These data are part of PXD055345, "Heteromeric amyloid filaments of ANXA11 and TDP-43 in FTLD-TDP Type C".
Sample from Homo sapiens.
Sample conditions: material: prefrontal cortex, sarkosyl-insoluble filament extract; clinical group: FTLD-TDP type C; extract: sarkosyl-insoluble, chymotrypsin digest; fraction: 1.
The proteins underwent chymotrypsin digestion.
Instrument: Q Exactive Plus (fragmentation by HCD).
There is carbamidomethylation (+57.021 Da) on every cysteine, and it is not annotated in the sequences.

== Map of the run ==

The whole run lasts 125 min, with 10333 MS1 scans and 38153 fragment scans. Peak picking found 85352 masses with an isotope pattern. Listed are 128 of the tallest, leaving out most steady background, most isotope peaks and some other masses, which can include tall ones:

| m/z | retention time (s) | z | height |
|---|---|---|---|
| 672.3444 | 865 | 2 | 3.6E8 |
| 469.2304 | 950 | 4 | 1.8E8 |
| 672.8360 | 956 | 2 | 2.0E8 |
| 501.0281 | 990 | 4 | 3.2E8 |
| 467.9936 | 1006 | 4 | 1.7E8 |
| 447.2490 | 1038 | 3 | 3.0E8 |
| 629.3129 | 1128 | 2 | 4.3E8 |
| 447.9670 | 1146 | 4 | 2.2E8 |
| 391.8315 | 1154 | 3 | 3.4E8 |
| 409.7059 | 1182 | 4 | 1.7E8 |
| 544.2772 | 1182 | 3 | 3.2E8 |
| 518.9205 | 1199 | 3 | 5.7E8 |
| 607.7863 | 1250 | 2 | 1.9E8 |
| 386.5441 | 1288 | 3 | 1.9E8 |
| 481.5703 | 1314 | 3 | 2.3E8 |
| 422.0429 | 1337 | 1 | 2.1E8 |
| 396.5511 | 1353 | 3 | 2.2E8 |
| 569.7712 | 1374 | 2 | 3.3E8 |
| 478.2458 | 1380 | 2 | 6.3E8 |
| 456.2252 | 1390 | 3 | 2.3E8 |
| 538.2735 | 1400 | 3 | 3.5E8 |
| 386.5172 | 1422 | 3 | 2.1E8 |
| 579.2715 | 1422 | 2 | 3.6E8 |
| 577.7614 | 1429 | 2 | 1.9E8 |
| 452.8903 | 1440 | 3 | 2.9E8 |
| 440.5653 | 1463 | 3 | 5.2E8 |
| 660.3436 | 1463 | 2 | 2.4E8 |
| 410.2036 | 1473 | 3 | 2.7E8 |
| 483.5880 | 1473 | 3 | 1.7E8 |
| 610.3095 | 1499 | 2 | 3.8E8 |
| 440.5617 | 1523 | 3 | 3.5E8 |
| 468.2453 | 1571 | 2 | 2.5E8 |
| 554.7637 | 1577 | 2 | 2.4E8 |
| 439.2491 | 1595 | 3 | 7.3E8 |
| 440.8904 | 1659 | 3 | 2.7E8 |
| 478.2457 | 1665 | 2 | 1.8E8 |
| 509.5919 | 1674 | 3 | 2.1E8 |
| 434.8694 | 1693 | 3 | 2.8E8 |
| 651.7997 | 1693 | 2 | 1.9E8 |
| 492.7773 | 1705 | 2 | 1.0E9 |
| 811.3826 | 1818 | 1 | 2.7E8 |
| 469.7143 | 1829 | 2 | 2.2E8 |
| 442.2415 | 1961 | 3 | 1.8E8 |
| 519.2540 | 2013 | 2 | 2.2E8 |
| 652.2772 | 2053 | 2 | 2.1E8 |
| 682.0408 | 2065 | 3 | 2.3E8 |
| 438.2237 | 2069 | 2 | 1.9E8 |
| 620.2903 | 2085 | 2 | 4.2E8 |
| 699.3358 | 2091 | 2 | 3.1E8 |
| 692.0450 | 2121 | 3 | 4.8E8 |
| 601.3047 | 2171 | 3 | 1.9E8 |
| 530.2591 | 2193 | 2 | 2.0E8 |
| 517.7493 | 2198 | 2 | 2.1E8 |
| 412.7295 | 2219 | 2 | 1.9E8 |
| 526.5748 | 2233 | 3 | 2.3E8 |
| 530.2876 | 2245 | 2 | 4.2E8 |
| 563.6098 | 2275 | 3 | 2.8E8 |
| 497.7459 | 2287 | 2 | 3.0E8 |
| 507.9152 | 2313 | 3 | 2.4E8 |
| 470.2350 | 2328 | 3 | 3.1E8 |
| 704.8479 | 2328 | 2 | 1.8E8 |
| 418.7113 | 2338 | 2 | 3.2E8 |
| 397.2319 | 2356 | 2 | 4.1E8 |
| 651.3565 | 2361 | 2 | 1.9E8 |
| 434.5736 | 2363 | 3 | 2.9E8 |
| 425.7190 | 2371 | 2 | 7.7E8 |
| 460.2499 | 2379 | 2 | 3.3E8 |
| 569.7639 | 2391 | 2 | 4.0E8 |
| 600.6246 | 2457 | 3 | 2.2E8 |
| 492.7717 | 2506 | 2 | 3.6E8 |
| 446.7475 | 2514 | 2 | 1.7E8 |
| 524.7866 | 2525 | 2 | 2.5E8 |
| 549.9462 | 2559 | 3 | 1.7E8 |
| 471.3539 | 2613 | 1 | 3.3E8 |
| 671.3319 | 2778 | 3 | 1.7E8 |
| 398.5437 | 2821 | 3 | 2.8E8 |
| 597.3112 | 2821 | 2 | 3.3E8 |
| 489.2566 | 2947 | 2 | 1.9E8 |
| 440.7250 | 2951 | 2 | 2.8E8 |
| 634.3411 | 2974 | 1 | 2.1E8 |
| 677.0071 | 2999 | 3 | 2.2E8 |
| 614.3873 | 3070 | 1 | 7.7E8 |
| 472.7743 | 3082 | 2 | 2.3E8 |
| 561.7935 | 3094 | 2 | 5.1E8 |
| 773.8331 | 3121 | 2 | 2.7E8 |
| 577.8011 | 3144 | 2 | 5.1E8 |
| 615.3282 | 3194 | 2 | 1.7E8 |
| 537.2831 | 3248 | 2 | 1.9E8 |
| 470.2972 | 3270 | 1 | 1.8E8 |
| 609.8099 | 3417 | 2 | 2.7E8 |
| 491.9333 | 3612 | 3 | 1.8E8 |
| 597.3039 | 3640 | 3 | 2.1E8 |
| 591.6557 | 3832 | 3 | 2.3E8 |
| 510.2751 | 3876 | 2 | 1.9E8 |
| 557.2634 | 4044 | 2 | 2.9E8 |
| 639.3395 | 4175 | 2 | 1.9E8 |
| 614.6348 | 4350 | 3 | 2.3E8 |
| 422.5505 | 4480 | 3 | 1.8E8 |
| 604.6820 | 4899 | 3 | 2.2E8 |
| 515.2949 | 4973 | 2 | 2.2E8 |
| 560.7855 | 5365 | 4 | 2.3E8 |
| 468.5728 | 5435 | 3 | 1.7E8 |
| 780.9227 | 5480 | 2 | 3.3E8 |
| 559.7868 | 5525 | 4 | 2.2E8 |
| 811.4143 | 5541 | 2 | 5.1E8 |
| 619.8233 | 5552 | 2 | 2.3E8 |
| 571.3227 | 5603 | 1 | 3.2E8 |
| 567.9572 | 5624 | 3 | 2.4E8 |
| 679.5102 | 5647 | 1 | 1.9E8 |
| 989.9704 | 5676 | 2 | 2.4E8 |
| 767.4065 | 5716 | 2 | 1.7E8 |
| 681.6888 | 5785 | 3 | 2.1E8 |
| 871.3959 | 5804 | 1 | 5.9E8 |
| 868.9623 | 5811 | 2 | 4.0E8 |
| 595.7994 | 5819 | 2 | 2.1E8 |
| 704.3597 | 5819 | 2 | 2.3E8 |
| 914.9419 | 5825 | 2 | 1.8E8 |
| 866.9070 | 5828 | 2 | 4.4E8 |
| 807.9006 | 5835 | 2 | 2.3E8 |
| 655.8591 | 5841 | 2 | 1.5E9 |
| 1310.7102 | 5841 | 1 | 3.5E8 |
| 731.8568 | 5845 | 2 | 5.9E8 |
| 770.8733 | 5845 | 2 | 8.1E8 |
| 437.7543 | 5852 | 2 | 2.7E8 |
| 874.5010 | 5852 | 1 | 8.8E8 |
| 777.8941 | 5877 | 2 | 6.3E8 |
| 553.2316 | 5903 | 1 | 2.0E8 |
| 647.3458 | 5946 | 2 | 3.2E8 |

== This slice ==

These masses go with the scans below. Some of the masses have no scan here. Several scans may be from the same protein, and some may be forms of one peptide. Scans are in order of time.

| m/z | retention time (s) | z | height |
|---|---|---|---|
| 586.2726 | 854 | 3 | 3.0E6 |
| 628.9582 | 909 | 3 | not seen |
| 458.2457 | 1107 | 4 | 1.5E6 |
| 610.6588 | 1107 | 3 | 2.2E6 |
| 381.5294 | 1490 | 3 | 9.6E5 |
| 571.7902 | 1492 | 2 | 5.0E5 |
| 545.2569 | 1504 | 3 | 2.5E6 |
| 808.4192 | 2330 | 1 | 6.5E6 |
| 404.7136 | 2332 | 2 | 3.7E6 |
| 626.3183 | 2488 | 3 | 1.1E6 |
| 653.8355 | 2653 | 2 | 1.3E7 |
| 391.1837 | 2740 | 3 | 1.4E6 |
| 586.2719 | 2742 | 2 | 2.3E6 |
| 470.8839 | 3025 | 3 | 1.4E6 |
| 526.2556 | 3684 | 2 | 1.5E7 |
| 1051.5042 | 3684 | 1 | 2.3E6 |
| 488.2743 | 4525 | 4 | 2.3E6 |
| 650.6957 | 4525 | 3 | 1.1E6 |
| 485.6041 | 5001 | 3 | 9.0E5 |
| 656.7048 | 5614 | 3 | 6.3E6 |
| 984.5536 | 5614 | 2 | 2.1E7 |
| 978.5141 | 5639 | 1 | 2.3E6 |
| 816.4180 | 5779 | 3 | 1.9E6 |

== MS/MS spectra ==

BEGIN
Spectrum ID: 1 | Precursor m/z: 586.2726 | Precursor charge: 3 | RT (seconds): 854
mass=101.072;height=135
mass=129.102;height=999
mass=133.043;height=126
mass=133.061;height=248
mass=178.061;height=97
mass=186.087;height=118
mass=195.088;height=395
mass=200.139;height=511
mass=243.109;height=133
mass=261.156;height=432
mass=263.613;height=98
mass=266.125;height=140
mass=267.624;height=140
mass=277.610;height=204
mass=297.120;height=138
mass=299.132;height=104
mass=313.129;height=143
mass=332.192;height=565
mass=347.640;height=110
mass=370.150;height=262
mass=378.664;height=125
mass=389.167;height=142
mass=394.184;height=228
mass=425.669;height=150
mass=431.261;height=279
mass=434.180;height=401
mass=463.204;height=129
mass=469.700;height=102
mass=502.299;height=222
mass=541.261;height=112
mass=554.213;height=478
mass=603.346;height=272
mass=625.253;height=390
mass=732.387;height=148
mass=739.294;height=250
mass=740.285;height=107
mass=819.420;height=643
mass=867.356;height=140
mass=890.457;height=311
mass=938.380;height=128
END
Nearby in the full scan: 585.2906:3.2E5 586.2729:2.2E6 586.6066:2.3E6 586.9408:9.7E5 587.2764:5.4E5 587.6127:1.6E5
Rank 1: GHAGACANQASETAVAKN
Match confidence: 99%
Source protein: ATP-citrate synthase (ACLY, P53396)
Fragment ions:
133.06  y1
261.16  y2
332.19  y3
431.26  y4
502.30  y5
603.35  y6
732.39  y7
819.42  y8
890.46  y9
195.09  b2
266.13  b3
394.18  b5
554.21  b6
277.61  b6++
625.25  b7
313.13  b7++
739.29  b8
370.15  b8++
867.36  b9
434.18  b9++
469.70  b10++
425.67  b9-NH3++
186.09  internal-AN
200.14  internal-AK
243.11  internal-NQ
389.17  internal-ASET
101.07  imm Q
133.04  imm C(cam)

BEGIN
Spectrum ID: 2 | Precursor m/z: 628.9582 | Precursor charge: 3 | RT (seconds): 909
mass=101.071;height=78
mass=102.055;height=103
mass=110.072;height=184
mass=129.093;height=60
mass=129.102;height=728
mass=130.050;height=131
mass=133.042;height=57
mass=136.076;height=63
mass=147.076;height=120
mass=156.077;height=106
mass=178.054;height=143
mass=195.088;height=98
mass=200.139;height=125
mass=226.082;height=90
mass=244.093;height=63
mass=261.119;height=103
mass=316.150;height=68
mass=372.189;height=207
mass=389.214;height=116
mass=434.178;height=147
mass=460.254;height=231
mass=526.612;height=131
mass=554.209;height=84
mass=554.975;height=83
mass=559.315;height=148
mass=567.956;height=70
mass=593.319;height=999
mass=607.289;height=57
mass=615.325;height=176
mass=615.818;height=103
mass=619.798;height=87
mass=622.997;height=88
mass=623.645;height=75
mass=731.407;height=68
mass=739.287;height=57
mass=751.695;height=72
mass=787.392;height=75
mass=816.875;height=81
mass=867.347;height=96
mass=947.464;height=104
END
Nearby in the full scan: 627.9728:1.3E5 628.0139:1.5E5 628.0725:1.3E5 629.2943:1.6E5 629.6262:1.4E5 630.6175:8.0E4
Against scan 1, the neutral mass is about 128.06 Da heavier. Shared peaks include that scan's b2, b6, b8, b9 and b9++. Shifted by that mass: that scan's y1 to 261.12 (y2 here), y2 to 389.21 (y3 here), y3 to 460.25 (y4 here), y4 to 559.32 (y5 here), y6 to 731.41 (y7 here).
Rank 1: GHAGACANQASETAVAKNQ
Match confidence: 99%
Source protein: ATP-citrate synthase (ACLY, P53396)
Fragment ions:
147.08  y1
261.12  y2
389.21  y3
460.25  y4
559.32  y5
731.41  y7
947.46  y9
195.09  b2
554.21  b6
739.29  b8
867.35  b9
434.18  b9++
130.05  y1-NH3
244.09  y2-NH3
372.19  y3-NH3
101.07  imm Q
102.06  imm E
110.07  imm H
133.04  imm C(cam)

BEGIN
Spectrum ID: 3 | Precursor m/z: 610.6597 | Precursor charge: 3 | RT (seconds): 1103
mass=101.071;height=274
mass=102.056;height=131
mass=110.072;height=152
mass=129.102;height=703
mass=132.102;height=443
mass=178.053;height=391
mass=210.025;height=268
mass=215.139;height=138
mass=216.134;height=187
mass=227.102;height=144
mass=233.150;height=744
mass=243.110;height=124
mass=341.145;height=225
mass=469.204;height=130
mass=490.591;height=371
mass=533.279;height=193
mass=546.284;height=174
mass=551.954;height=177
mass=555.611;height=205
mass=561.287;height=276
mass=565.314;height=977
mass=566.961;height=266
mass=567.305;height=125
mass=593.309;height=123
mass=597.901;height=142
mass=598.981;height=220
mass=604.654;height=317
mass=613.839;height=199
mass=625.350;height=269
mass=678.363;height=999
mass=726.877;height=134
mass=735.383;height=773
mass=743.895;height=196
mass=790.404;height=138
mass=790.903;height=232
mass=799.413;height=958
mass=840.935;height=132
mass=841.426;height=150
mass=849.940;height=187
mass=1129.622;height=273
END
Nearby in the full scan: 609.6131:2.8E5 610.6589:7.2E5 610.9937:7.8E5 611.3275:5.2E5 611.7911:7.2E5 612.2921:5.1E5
Rank 1: SKKKKAVDEDPENQTL
Match confidence: 90%
Source protein: Kinesin-associated protein 3 (KIFAP3, Q92845)
Fragment ions:
132.10  y1
233.15  y2
216.13  b2
1129.62  b10
565.31  b10++
613.84  b11++
678.36  b12++
735.38  b13++
799.41  b14++
849.94  b15++
215.14  y2-H2O
726.88  b13-NH3++
790.40  b14-H2O++
790.90  b14-NH3++
840.94  b15-H2O++
841.43  b15-NH3++
604.65  precursor-H2O+++
227.10  internal-PE
243.11  internal-NQ
341.15  internal-PEN
469.20  internal-PENQ
101.07  imm Q
102.06  imm E

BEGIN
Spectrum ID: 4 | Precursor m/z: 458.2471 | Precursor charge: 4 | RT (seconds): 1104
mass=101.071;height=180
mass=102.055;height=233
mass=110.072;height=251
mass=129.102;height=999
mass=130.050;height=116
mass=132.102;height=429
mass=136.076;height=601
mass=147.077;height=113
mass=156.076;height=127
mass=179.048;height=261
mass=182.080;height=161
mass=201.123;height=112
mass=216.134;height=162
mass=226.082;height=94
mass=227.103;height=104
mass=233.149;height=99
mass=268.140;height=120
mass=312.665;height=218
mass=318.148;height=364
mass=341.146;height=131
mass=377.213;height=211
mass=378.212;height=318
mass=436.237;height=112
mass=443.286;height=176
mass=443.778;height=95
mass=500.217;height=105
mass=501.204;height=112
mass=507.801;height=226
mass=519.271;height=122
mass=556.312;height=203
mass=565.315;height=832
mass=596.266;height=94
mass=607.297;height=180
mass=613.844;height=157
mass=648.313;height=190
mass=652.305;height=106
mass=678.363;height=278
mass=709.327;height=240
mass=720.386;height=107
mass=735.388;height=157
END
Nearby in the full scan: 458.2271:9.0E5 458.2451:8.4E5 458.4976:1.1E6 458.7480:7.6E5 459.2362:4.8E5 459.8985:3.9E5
The same neutral mass as scan 3, at another charge and at about the same time. Recurring here: that scan's b2, b10++, b11++, b12++, b13++, y1 and y2.
Rank 1: SKKKKAVDEDPENQTL
Match confidence: 99%
Source protein: Kinesin-associated protein 3 (KIFAP3, Q92845)
Fragment ions:
132.10  y1
233.15  y2
216.13  b2
507.80  b9++
565.32  b10++
377.21  b10+++
613.84  b11++
678.36  b12++
735.39  b13++
556.31  b10-H2O++
341.15  internal-PEN
101.07  imm Q
102.06  imm E

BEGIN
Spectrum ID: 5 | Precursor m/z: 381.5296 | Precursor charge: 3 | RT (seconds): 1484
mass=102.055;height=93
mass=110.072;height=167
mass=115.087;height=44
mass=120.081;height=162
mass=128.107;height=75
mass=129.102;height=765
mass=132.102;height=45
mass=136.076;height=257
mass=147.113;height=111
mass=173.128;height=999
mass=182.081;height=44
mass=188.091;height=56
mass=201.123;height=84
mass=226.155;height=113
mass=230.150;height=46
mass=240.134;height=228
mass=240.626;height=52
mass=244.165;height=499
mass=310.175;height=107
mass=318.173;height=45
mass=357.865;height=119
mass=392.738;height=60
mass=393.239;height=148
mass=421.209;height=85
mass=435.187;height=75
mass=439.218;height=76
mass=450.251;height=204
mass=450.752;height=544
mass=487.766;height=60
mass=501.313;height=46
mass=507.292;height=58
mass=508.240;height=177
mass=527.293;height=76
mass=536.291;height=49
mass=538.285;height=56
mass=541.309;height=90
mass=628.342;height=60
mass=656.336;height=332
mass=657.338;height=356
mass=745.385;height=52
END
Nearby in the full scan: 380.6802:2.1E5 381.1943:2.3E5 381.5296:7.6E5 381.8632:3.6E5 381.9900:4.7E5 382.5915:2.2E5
Rank 1: TKDYPVEKY
Match confidence: 90%
Source protein: Short/branched chain specific acyl-CoA dehydrogenase, mitochondrial (ACADSB, P45954)
Fragment ions:
182.08  y1
310.18  y2
439.22  y3
538.29  y4
318.17  y5++
230.15  b2
508.24  b4
421.21  y3-H2O
102.06  imm E
136.08  imm Y

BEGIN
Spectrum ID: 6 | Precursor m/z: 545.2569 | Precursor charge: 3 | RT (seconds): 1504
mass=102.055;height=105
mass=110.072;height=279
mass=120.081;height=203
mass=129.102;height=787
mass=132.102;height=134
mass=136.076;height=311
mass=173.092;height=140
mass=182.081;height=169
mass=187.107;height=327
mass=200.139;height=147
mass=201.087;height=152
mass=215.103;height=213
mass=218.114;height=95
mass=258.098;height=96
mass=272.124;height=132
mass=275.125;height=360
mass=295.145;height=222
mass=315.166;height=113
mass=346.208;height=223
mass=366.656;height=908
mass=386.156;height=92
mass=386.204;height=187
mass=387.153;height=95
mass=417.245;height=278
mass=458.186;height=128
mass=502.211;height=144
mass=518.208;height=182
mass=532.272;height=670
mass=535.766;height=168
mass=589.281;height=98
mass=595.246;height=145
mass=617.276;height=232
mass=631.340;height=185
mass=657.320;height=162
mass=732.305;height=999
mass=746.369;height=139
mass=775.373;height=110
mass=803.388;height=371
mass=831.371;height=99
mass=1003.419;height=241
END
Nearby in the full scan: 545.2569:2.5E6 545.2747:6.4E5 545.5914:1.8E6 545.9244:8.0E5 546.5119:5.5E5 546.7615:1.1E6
Rank 1: HHEGGVDVGDVDAKAQ
Match confidence: 99%
Source protein: ATP-citrate synthase (ACLY, P53396)
Fragment ions:
218.11  y2
346.21  y3
417.25  y4
532.27  y5
631.34  y6
746.37  y7
803.39  y8
275.13  b2
518.21  b5
617.28  b6
732.31  b7
366.66  b7++
831.37  b8
1003.42  b10
502.21  b10++
201.09  y2-NH3
386.16  b3-H2O
589.28  a6
187.11  internal-VD-CO
200.14  internal-AK
215.10  internal-VD
272.12  internal-GVD
315.17  internal-DAK
386.20  internal-DAKA
387.15  internal-DVGD
102.06  imm E
110.07  imm H

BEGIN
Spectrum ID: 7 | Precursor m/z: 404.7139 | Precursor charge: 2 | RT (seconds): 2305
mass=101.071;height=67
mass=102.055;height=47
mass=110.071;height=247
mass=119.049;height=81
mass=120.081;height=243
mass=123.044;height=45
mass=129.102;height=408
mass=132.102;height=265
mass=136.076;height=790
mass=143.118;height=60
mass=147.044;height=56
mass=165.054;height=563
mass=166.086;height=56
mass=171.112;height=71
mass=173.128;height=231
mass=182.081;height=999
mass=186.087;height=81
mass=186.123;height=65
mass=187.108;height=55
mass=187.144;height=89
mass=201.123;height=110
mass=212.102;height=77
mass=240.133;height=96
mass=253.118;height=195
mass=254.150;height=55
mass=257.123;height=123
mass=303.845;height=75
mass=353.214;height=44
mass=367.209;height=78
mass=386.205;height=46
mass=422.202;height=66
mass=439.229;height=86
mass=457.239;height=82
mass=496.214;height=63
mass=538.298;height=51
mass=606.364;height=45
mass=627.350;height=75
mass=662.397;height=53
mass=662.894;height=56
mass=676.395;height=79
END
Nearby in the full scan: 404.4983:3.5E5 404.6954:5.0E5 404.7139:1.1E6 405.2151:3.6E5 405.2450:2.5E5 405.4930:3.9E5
Rank 1: TVGQAVAY
Match confidence: 90%
Source protein: Prostaglandin reductase 3 (PTGR3, Q8N4Q0)
Fragment ions:
182.08  y1
253.12  y2
201.12  b2
386.21  b4
457.24  b5
627.35  b7
240.13  b3-H2O
439.23  b5-H2O
538.30  b6-H2O
173.13  a2
143.12  internal-AV-CO
171.11  internal-AV
186.09  internal-GQ
257.12  internal-GQA
101.07  imm Q
136.08  imm Y

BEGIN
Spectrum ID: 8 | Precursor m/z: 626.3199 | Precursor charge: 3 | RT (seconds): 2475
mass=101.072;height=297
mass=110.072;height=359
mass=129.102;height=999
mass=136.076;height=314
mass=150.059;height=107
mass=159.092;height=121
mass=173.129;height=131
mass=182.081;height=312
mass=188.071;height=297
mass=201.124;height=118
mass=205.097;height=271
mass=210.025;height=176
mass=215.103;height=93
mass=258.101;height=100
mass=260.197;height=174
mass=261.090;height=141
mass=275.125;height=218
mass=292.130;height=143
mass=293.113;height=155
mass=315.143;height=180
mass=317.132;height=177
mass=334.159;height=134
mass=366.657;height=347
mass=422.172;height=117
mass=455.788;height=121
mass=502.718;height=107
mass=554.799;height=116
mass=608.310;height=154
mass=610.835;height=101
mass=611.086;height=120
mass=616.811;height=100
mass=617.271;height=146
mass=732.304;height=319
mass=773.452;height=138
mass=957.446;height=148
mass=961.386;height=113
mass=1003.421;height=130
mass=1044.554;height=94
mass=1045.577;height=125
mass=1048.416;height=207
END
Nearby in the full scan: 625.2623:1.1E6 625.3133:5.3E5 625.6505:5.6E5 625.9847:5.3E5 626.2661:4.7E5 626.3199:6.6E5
Rank 1: HHEGGVDVGDVDAKAQKL selected as M+2
Match confidence: 90%
Source protein: ATP-citrate synthase (ACLY, P53396)
Fragment ions:
260.20  y2
773.45  y7
275.13  b2
617.27  b6
732.30  b7
366.66  b7++
1003.42  b10
101.07  imm Q
110.07  imm H

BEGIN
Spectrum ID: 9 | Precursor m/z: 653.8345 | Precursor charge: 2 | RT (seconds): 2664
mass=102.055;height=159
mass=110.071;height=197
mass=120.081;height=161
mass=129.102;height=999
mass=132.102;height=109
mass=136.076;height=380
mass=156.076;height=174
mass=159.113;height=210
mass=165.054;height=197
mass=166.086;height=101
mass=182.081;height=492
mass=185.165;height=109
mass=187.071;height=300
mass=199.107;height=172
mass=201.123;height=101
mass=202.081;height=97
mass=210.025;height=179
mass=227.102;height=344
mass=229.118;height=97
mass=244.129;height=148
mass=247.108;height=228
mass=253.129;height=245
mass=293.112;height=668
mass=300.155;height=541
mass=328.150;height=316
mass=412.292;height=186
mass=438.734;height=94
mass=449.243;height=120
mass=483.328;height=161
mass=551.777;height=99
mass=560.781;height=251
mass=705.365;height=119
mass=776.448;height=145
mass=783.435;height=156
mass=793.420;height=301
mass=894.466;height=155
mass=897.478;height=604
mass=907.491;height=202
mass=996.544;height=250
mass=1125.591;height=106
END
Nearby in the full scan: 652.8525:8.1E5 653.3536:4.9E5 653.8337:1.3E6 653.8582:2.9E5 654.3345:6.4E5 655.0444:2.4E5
Rank 1: KAIVAGDQNVEY
Match confidence: 99%
Source protein: Isoform 1 of Four and a half LIM domains protein 1 (FHL1, Q13642-1) (or a close relative)
Fragment ions:
182.08  y1
412.29  b4
483.33  b5
783.44  b8
897.48  b9
449.24  b9++
996.54  b10
1125.59  b11
293.11  y2-H2O
102.06  imm E
136.08  imm Y

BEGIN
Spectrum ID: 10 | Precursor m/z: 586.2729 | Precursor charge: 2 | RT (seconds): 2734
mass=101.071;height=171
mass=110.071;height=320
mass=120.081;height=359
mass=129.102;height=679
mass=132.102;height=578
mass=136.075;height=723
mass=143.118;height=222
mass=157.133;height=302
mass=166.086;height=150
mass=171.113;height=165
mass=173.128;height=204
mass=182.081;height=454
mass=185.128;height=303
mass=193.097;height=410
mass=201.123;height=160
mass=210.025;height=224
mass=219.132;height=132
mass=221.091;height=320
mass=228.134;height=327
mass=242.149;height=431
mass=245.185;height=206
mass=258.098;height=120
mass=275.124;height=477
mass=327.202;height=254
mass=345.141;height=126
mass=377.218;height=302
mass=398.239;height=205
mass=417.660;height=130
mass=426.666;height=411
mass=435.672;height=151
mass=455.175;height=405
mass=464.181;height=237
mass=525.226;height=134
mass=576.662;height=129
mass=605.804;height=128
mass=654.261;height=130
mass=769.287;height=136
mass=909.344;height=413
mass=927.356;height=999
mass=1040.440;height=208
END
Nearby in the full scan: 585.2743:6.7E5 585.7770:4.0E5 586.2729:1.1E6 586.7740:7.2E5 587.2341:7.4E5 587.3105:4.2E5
Rank 1: HHSYEDTGLL
Match confidence: 99%
Source protein: Mitochondrial-processing peptidase subunit alpha (PMPCA, Q10713)
Fragment ions:
132.10  y1
245.19  y2
275.12  b2
654.26  b5
769.29  b6
435.67  b7++
927.36  b8
464.18  b8++
1040.44  b9
426.67  b7-H2O++
909.34  b8-H2O
455.18  b8-H2O++
143.12  internal-GL-CO
171.11  internal-GL
110.07  imm H
136.08  imm Y

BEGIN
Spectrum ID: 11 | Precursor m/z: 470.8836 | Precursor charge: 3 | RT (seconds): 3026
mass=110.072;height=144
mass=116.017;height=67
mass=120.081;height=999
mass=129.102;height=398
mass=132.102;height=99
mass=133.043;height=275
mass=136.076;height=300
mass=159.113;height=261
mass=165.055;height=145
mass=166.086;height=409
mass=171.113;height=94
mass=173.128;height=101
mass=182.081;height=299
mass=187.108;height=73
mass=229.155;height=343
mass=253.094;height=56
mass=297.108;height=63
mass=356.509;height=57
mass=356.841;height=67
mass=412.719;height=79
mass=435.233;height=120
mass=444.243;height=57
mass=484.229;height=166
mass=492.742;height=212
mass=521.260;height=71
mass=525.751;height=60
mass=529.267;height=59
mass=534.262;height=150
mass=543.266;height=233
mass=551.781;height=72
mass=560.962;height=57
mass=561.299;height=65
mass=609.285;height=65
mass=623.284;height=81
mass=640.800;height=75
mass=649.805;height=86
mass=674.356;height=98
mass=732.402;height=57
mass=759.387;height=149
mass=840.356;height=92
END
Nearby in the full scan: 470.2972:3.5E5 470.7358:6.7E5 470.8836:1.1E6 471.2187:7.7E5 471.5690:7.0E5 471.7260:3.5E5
Rank 1: KNRFWHDTCF
Match confidence: 99%
Source protein: Isoform 1 of Four and a half LIM domains protein 1 (FHL1, Q13642-1) (or a close relative)
Fragment ions:
166.09  y1
732.40  b5
435.23  b6++
492.74  b7++
543.27  b8++
623.28  b9++
484.23  b7-NH3++
534.26  b8-H2O++
253.09  internal-HD
110.07  imm H
120.08  imm F
133.04  imm C(cam)

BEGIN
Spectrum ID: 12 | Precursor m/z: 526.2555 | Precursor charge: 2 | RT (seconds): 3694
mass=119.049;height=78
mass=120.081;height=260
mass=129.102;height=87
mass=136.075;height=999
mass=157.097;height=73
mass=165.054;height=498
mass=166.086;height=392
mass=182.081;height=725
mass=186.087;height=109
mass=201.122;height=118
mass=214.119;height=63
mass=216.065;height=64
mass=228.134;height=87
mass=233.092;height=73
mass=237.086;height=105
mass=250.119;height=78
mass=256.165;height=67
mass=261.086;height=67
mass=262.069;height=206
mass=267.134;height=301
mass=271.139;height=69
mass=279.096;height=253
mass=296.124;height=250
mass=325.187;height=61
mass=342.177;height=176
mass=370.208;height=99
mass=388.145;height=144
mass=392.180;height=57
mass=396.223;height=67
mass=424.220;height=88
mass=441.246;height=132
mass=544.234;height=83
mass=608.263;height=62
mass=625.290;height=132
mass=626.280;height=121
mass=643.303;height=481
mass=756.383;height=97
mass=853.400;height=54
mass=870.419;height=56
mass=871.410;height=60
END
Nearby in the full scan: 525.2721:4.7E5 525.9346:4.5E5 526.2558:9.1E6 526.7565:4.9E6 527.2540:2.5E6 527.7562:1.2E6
Rank 1: VGVNASDINY
Match confidence: 99%
Source protein: Prostaglandin reductase 3 (PTGR3, Q8N4Q0)
Fragment ions:
182.08  y1
296.12  y2
157.10  b2
256.17  b3
370.21  b4
441.25  b5
643.30  b7
756.38  b8
279.10  y2-NH3
392.18  y3-NH3
424.22  b5-NH3
625.29  b7-H2O
626.28  b7-NH3
853.40  b9-NH3
129.10  a2
186.09  internal-NA
214.12  internal-VN
228.13  internal-IN
271.14  internal-GVN
342.18  internal-GVNA
388.15  internal-NASD
136.08  imm Y

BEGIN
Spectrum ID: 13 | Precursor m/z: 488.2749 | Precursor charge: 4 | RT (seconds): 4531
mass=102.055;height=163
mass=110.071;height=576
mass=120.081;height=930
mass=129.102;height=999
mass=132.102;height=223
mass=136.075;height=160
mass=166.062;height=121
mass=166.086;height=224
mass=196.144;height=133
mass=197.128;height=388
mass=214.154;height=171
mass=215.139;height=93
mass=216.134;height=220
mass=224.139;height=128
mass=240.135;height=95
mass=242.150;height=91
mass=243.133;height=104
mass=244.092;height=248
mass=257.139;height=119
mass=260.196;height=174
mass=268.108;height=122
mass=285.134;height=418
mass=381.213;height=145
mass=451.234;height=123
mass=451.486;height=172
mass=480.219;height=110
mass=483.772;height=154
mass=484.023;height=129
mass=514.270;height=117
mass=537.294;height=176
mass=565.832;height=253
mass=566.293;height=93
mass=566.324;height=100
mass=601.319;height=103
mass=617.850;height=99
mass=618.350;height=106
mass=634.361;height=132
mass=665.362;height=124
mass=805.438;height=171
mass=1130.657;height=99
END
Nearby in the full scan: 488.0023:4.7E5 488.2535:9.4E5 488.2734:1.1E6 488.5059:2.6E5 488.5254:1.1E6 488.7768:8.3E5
Rank 1: QLVGDAVHPQFKEIQKL
Match confidence: 90%
Source protein: Isochorismatase domain-containing protein 2 (ISOC2, Q96AB3)
Fragment ions:
132.10  y1
260.20  y2
1130.66  y9
565.83  y9++
634.36  y10++
805.44  y14++
537.29  y14+++
242.15  b2
224.14  b2-H2O
381.21  b4-NH3
566.29  b6-H2O
665.36  b7-H2O
514.27  b10-H2O++
214.15  a2
483.77  precursor-H2O++++
484.02  precursor-NH3++++
215.14  internal-EI-CO
243.13  internal-EI
244.09  internal-GDA
102.06  imm E
110.07  imm H
120.08  imm F

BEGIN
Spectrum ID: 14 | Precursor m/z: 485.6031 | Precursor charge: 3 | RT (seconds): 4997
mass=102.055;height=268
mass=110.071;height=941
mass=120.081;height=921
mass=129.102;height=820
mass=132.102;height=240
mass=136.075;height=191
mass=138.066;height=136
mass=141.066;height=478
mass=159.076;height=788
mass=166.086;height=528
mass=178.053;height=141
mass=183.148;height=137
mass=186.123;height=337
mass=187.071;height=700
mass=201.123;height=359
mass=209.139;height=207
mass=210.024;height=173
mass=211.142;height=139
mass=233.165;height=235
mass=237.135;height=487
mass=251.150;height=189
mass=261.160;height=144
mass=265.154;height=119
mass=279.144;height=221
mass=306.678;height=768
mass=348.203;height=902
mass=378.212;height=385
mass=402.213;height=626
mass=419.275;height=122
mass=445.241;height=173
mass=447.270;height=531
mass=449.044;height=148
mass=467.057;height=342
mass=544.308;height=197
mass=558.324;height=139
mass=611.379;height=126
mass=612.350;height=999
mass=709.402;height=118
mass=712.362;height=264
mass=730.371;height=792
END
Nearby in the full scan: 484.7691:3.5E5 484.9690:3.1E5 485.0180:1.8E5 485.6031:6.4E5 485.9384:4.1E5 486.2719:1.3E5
Rank 1: GEVGKTTGIPIHVF
Match confidence: 90%
Source protein: ATP-citrate synthase (ACLY, P53396)
Fragment ions:
166.09  y1
265.15  y2
402.21  y3
612.35  y5
306.68  y5++
187.07  b2
730.37  b8
712.36  b8-H2O
159.08  a2
183.15  internal-IP-CO
186.12  internal-GK
209.14  internal-HV-CO
211.14  internal-IP
237.14  internal-HV
251.15  internal-IH
348.20  internal-PIH
447.27  internal-PIHV
102.06  imm E
110.07  imm H
120.08  imm F

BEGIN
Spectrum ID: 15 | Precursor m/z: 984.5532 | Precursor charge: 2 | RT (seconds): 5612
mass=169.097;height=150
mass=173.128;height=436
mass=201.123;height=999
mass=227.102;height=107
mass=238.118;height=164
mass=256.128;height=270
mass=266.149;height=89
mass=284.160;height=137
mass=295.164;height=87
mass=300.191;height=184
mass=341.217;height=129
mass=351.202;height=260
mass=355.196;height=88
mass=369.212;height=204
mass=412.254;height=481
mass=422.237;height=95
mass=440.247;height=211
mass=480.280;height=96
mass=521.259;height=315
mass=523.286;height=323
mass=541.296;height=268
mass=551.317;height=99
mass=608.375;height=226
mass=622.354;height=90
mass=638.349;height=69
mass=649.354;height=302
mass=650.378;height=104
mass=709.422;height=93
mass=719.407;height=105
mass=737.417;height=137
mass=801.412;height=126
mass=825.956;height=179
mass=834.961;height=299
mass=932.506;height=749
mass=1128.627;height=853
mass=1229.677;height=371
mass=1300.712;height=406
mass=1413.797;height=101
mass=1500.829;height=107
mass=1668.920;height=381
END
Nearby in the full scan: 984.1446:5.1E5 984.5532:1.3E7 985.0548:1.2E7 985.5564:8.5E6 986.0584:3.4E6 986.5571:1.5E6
Rank 1: TVVPASIATPVPSVKPEYL
Match confidence: 99%
Source protein: Prostaglandin reductase 3 (PTGR3, Q8N4Q0)
Fragment ions:
295.16  y2
521.26  y4
649.35  y5
932.51  y8
1128.63  y10
1229.68  y11
1300.71  y12
1413.80  y13
1500.83  y14
1668.92  y16
834.96  y16++
201.12  b2
300.19  b3
825.96  y16-H2O++
173.13  a2
169.10  internal-PA
227.10  internal-PE
238.12  internal-PAS-H2O
256.13  internal-PAS
266.15  internal-VPS-H2O
284.16  internal-VPS
355.20  internal-KPE
369.21  internal-PASI
412.25  internal-PSVK
440.25  internal-PASIA
480.28  internal-PVPSV
541.30  internal-PASIAT
608.38  internal-PVPSVK
638.35  internal-PSVKPE

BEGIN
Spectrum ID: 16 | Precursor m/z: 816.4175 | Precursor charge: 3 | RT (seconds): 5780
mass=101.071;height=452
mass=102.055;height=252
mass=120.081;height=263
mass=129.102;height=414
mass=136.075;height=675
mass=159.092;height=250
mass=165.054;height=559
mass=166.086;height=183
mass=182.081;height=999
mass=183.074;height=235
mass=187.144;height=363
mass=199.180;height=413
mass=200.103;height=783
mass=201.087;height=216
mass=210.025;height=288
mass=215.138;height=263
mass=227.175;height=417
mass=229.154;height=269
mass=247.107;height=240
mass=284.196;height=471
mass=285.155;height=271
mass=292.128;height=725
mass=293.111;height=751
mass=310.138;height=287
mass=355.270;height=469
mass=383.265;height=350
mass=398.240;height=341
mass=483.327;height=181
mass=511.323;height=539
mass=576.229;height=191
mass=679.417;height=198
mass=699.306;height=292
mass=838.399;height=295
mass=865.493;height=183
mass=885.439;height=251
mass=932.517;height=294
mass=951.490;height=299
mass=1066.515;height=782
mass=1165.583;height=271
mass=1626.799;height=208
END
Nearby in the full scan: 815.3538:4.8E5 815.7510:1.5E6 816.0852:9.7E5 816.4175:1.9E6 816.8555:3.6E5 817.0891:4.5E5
Rank 1: LLGVQPAWGSAEAVDIDRSVAQY selected as M+2
Match confidence: 99%
Source protein: Mitochondrial-processing peptidase subunit alpha (PMPCA, Q10713)
Fragment ions:
182.08  y1
310.14  y2
838.40  y7
951.49  y8
1066.52  y9
1165.58  y10
227.18  b2
284.20  b3
383.27  b4
511.32  b5
679.42  b7
865.49  b8
292.13  y2-H2O
293.11  y2-NH3
199.18  a2
355.27  a4
483.33  a5
183.07  internal-AE-H2O
200.10  internal-AQ
201.09  internal-AE
285.16  internal-GVQ
398.24  internal-LGVQ
101.07  imm Q
102.06  imm E
136.08  imm Y
159.09  imm W

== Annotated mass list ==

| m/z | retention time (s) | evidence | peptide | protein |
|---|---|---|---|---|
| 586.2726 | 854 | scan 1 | GHAGACANQASETAVAKN | ACLY |
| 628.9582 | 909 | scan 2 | GHAGACANQASETAVAKNQ | ACLY |
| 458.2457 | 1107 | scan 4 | SKKKKAVDEDPENQTL | KIFAP3 |
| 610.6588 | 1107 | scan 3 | SKKKKAVDEDPENQTL | KIFAP3 |
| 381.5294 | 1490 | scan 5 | TKDYPVEKY | ACADSB |
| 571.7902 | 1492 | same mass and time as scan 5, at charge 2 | TKDYPVEKY | ACADSB |
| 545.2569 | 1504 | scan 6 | HHEGGVDVGDVDAKAQ | ACLY |
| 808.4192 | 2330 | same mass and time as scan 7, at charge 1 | TVGQAVAY | PTGR3 |
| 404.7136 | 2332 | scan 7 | TVGQAVAY | PTGR3 |
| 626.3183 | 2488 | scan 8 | HHEGGVDVGDVDAKAQKL selected as M+2 | ACLY |
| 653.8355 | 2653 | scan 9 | KAIVAGDQNVEY | FHL1 (or a close relative) |
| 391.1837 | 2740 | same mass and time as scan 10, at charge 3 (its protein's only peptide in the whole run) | HHSYEDTGLL | PMPCA (rests on one peptide) |
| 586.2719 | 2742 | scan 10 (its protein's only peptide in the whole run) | HHSYEDTGLL | PMPCA (rests on one peptide) |
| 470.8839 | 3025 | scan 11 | KNRFWHDTCF | FHL1 (or a close relative) |
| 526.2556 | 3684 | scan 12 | VGVNASDINY | PTGR3 |
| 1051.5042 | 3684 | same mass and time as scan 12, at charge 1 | VGVNASDINY | PTGR3 |
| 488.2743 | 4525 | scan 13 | QLVGDAVHPQFKEIQKL | ISOC2 |
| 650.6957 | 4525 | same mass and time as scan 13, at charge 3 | QLVGDAVHPQFKEIQKL | ISOC2 |
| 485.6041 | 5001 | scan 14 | GEVGKTTGIPIHVF | ACLY |
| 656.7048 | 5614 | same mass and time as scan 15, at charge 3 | TVVPASIATPVPSVKPEYL | PTGR3 |
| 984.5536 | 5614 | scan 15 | TVVPASIATPVPSVKPEYL | PTGR3 |
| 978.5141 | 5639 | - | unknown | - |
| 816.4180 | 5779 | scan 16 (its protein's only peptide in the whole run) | LLGVQPAWGSAEAVDIDRSVAQY selected as M+2 | PMPCA (rests on one peptide) |

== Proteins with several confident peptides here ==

- Scans 1, 2, 6, 8 and 14: 5 peptides of ATP-citrate synthase (ACLY, P53396). These scans cover residues 135-152, 392-405 and 759-777 of its 1101 residues.
- Scans 7, 12 and 15: 3 peptides of Prostaglandin reductase 3 (PTGR3, Q8N4Q0). These scans cover residues 72-81, 116-123 and 133-151 of its 377 residues.
- Scans 9 and 11: 2 peptides of Isoform 1 of Four and a half LIM domains protein 1 (FHL1, Q13642-1). These scans cover residues 57-66 and 106-117 of its 280 residues. Each could also come from a close relative.
- Scans 10 and 16: 2 peptides of Mitochondrial-processing peptidase subunit alpha (PMPCA, Q10713). These scans cover residues 271-293 and 381-390 of its 525 residues.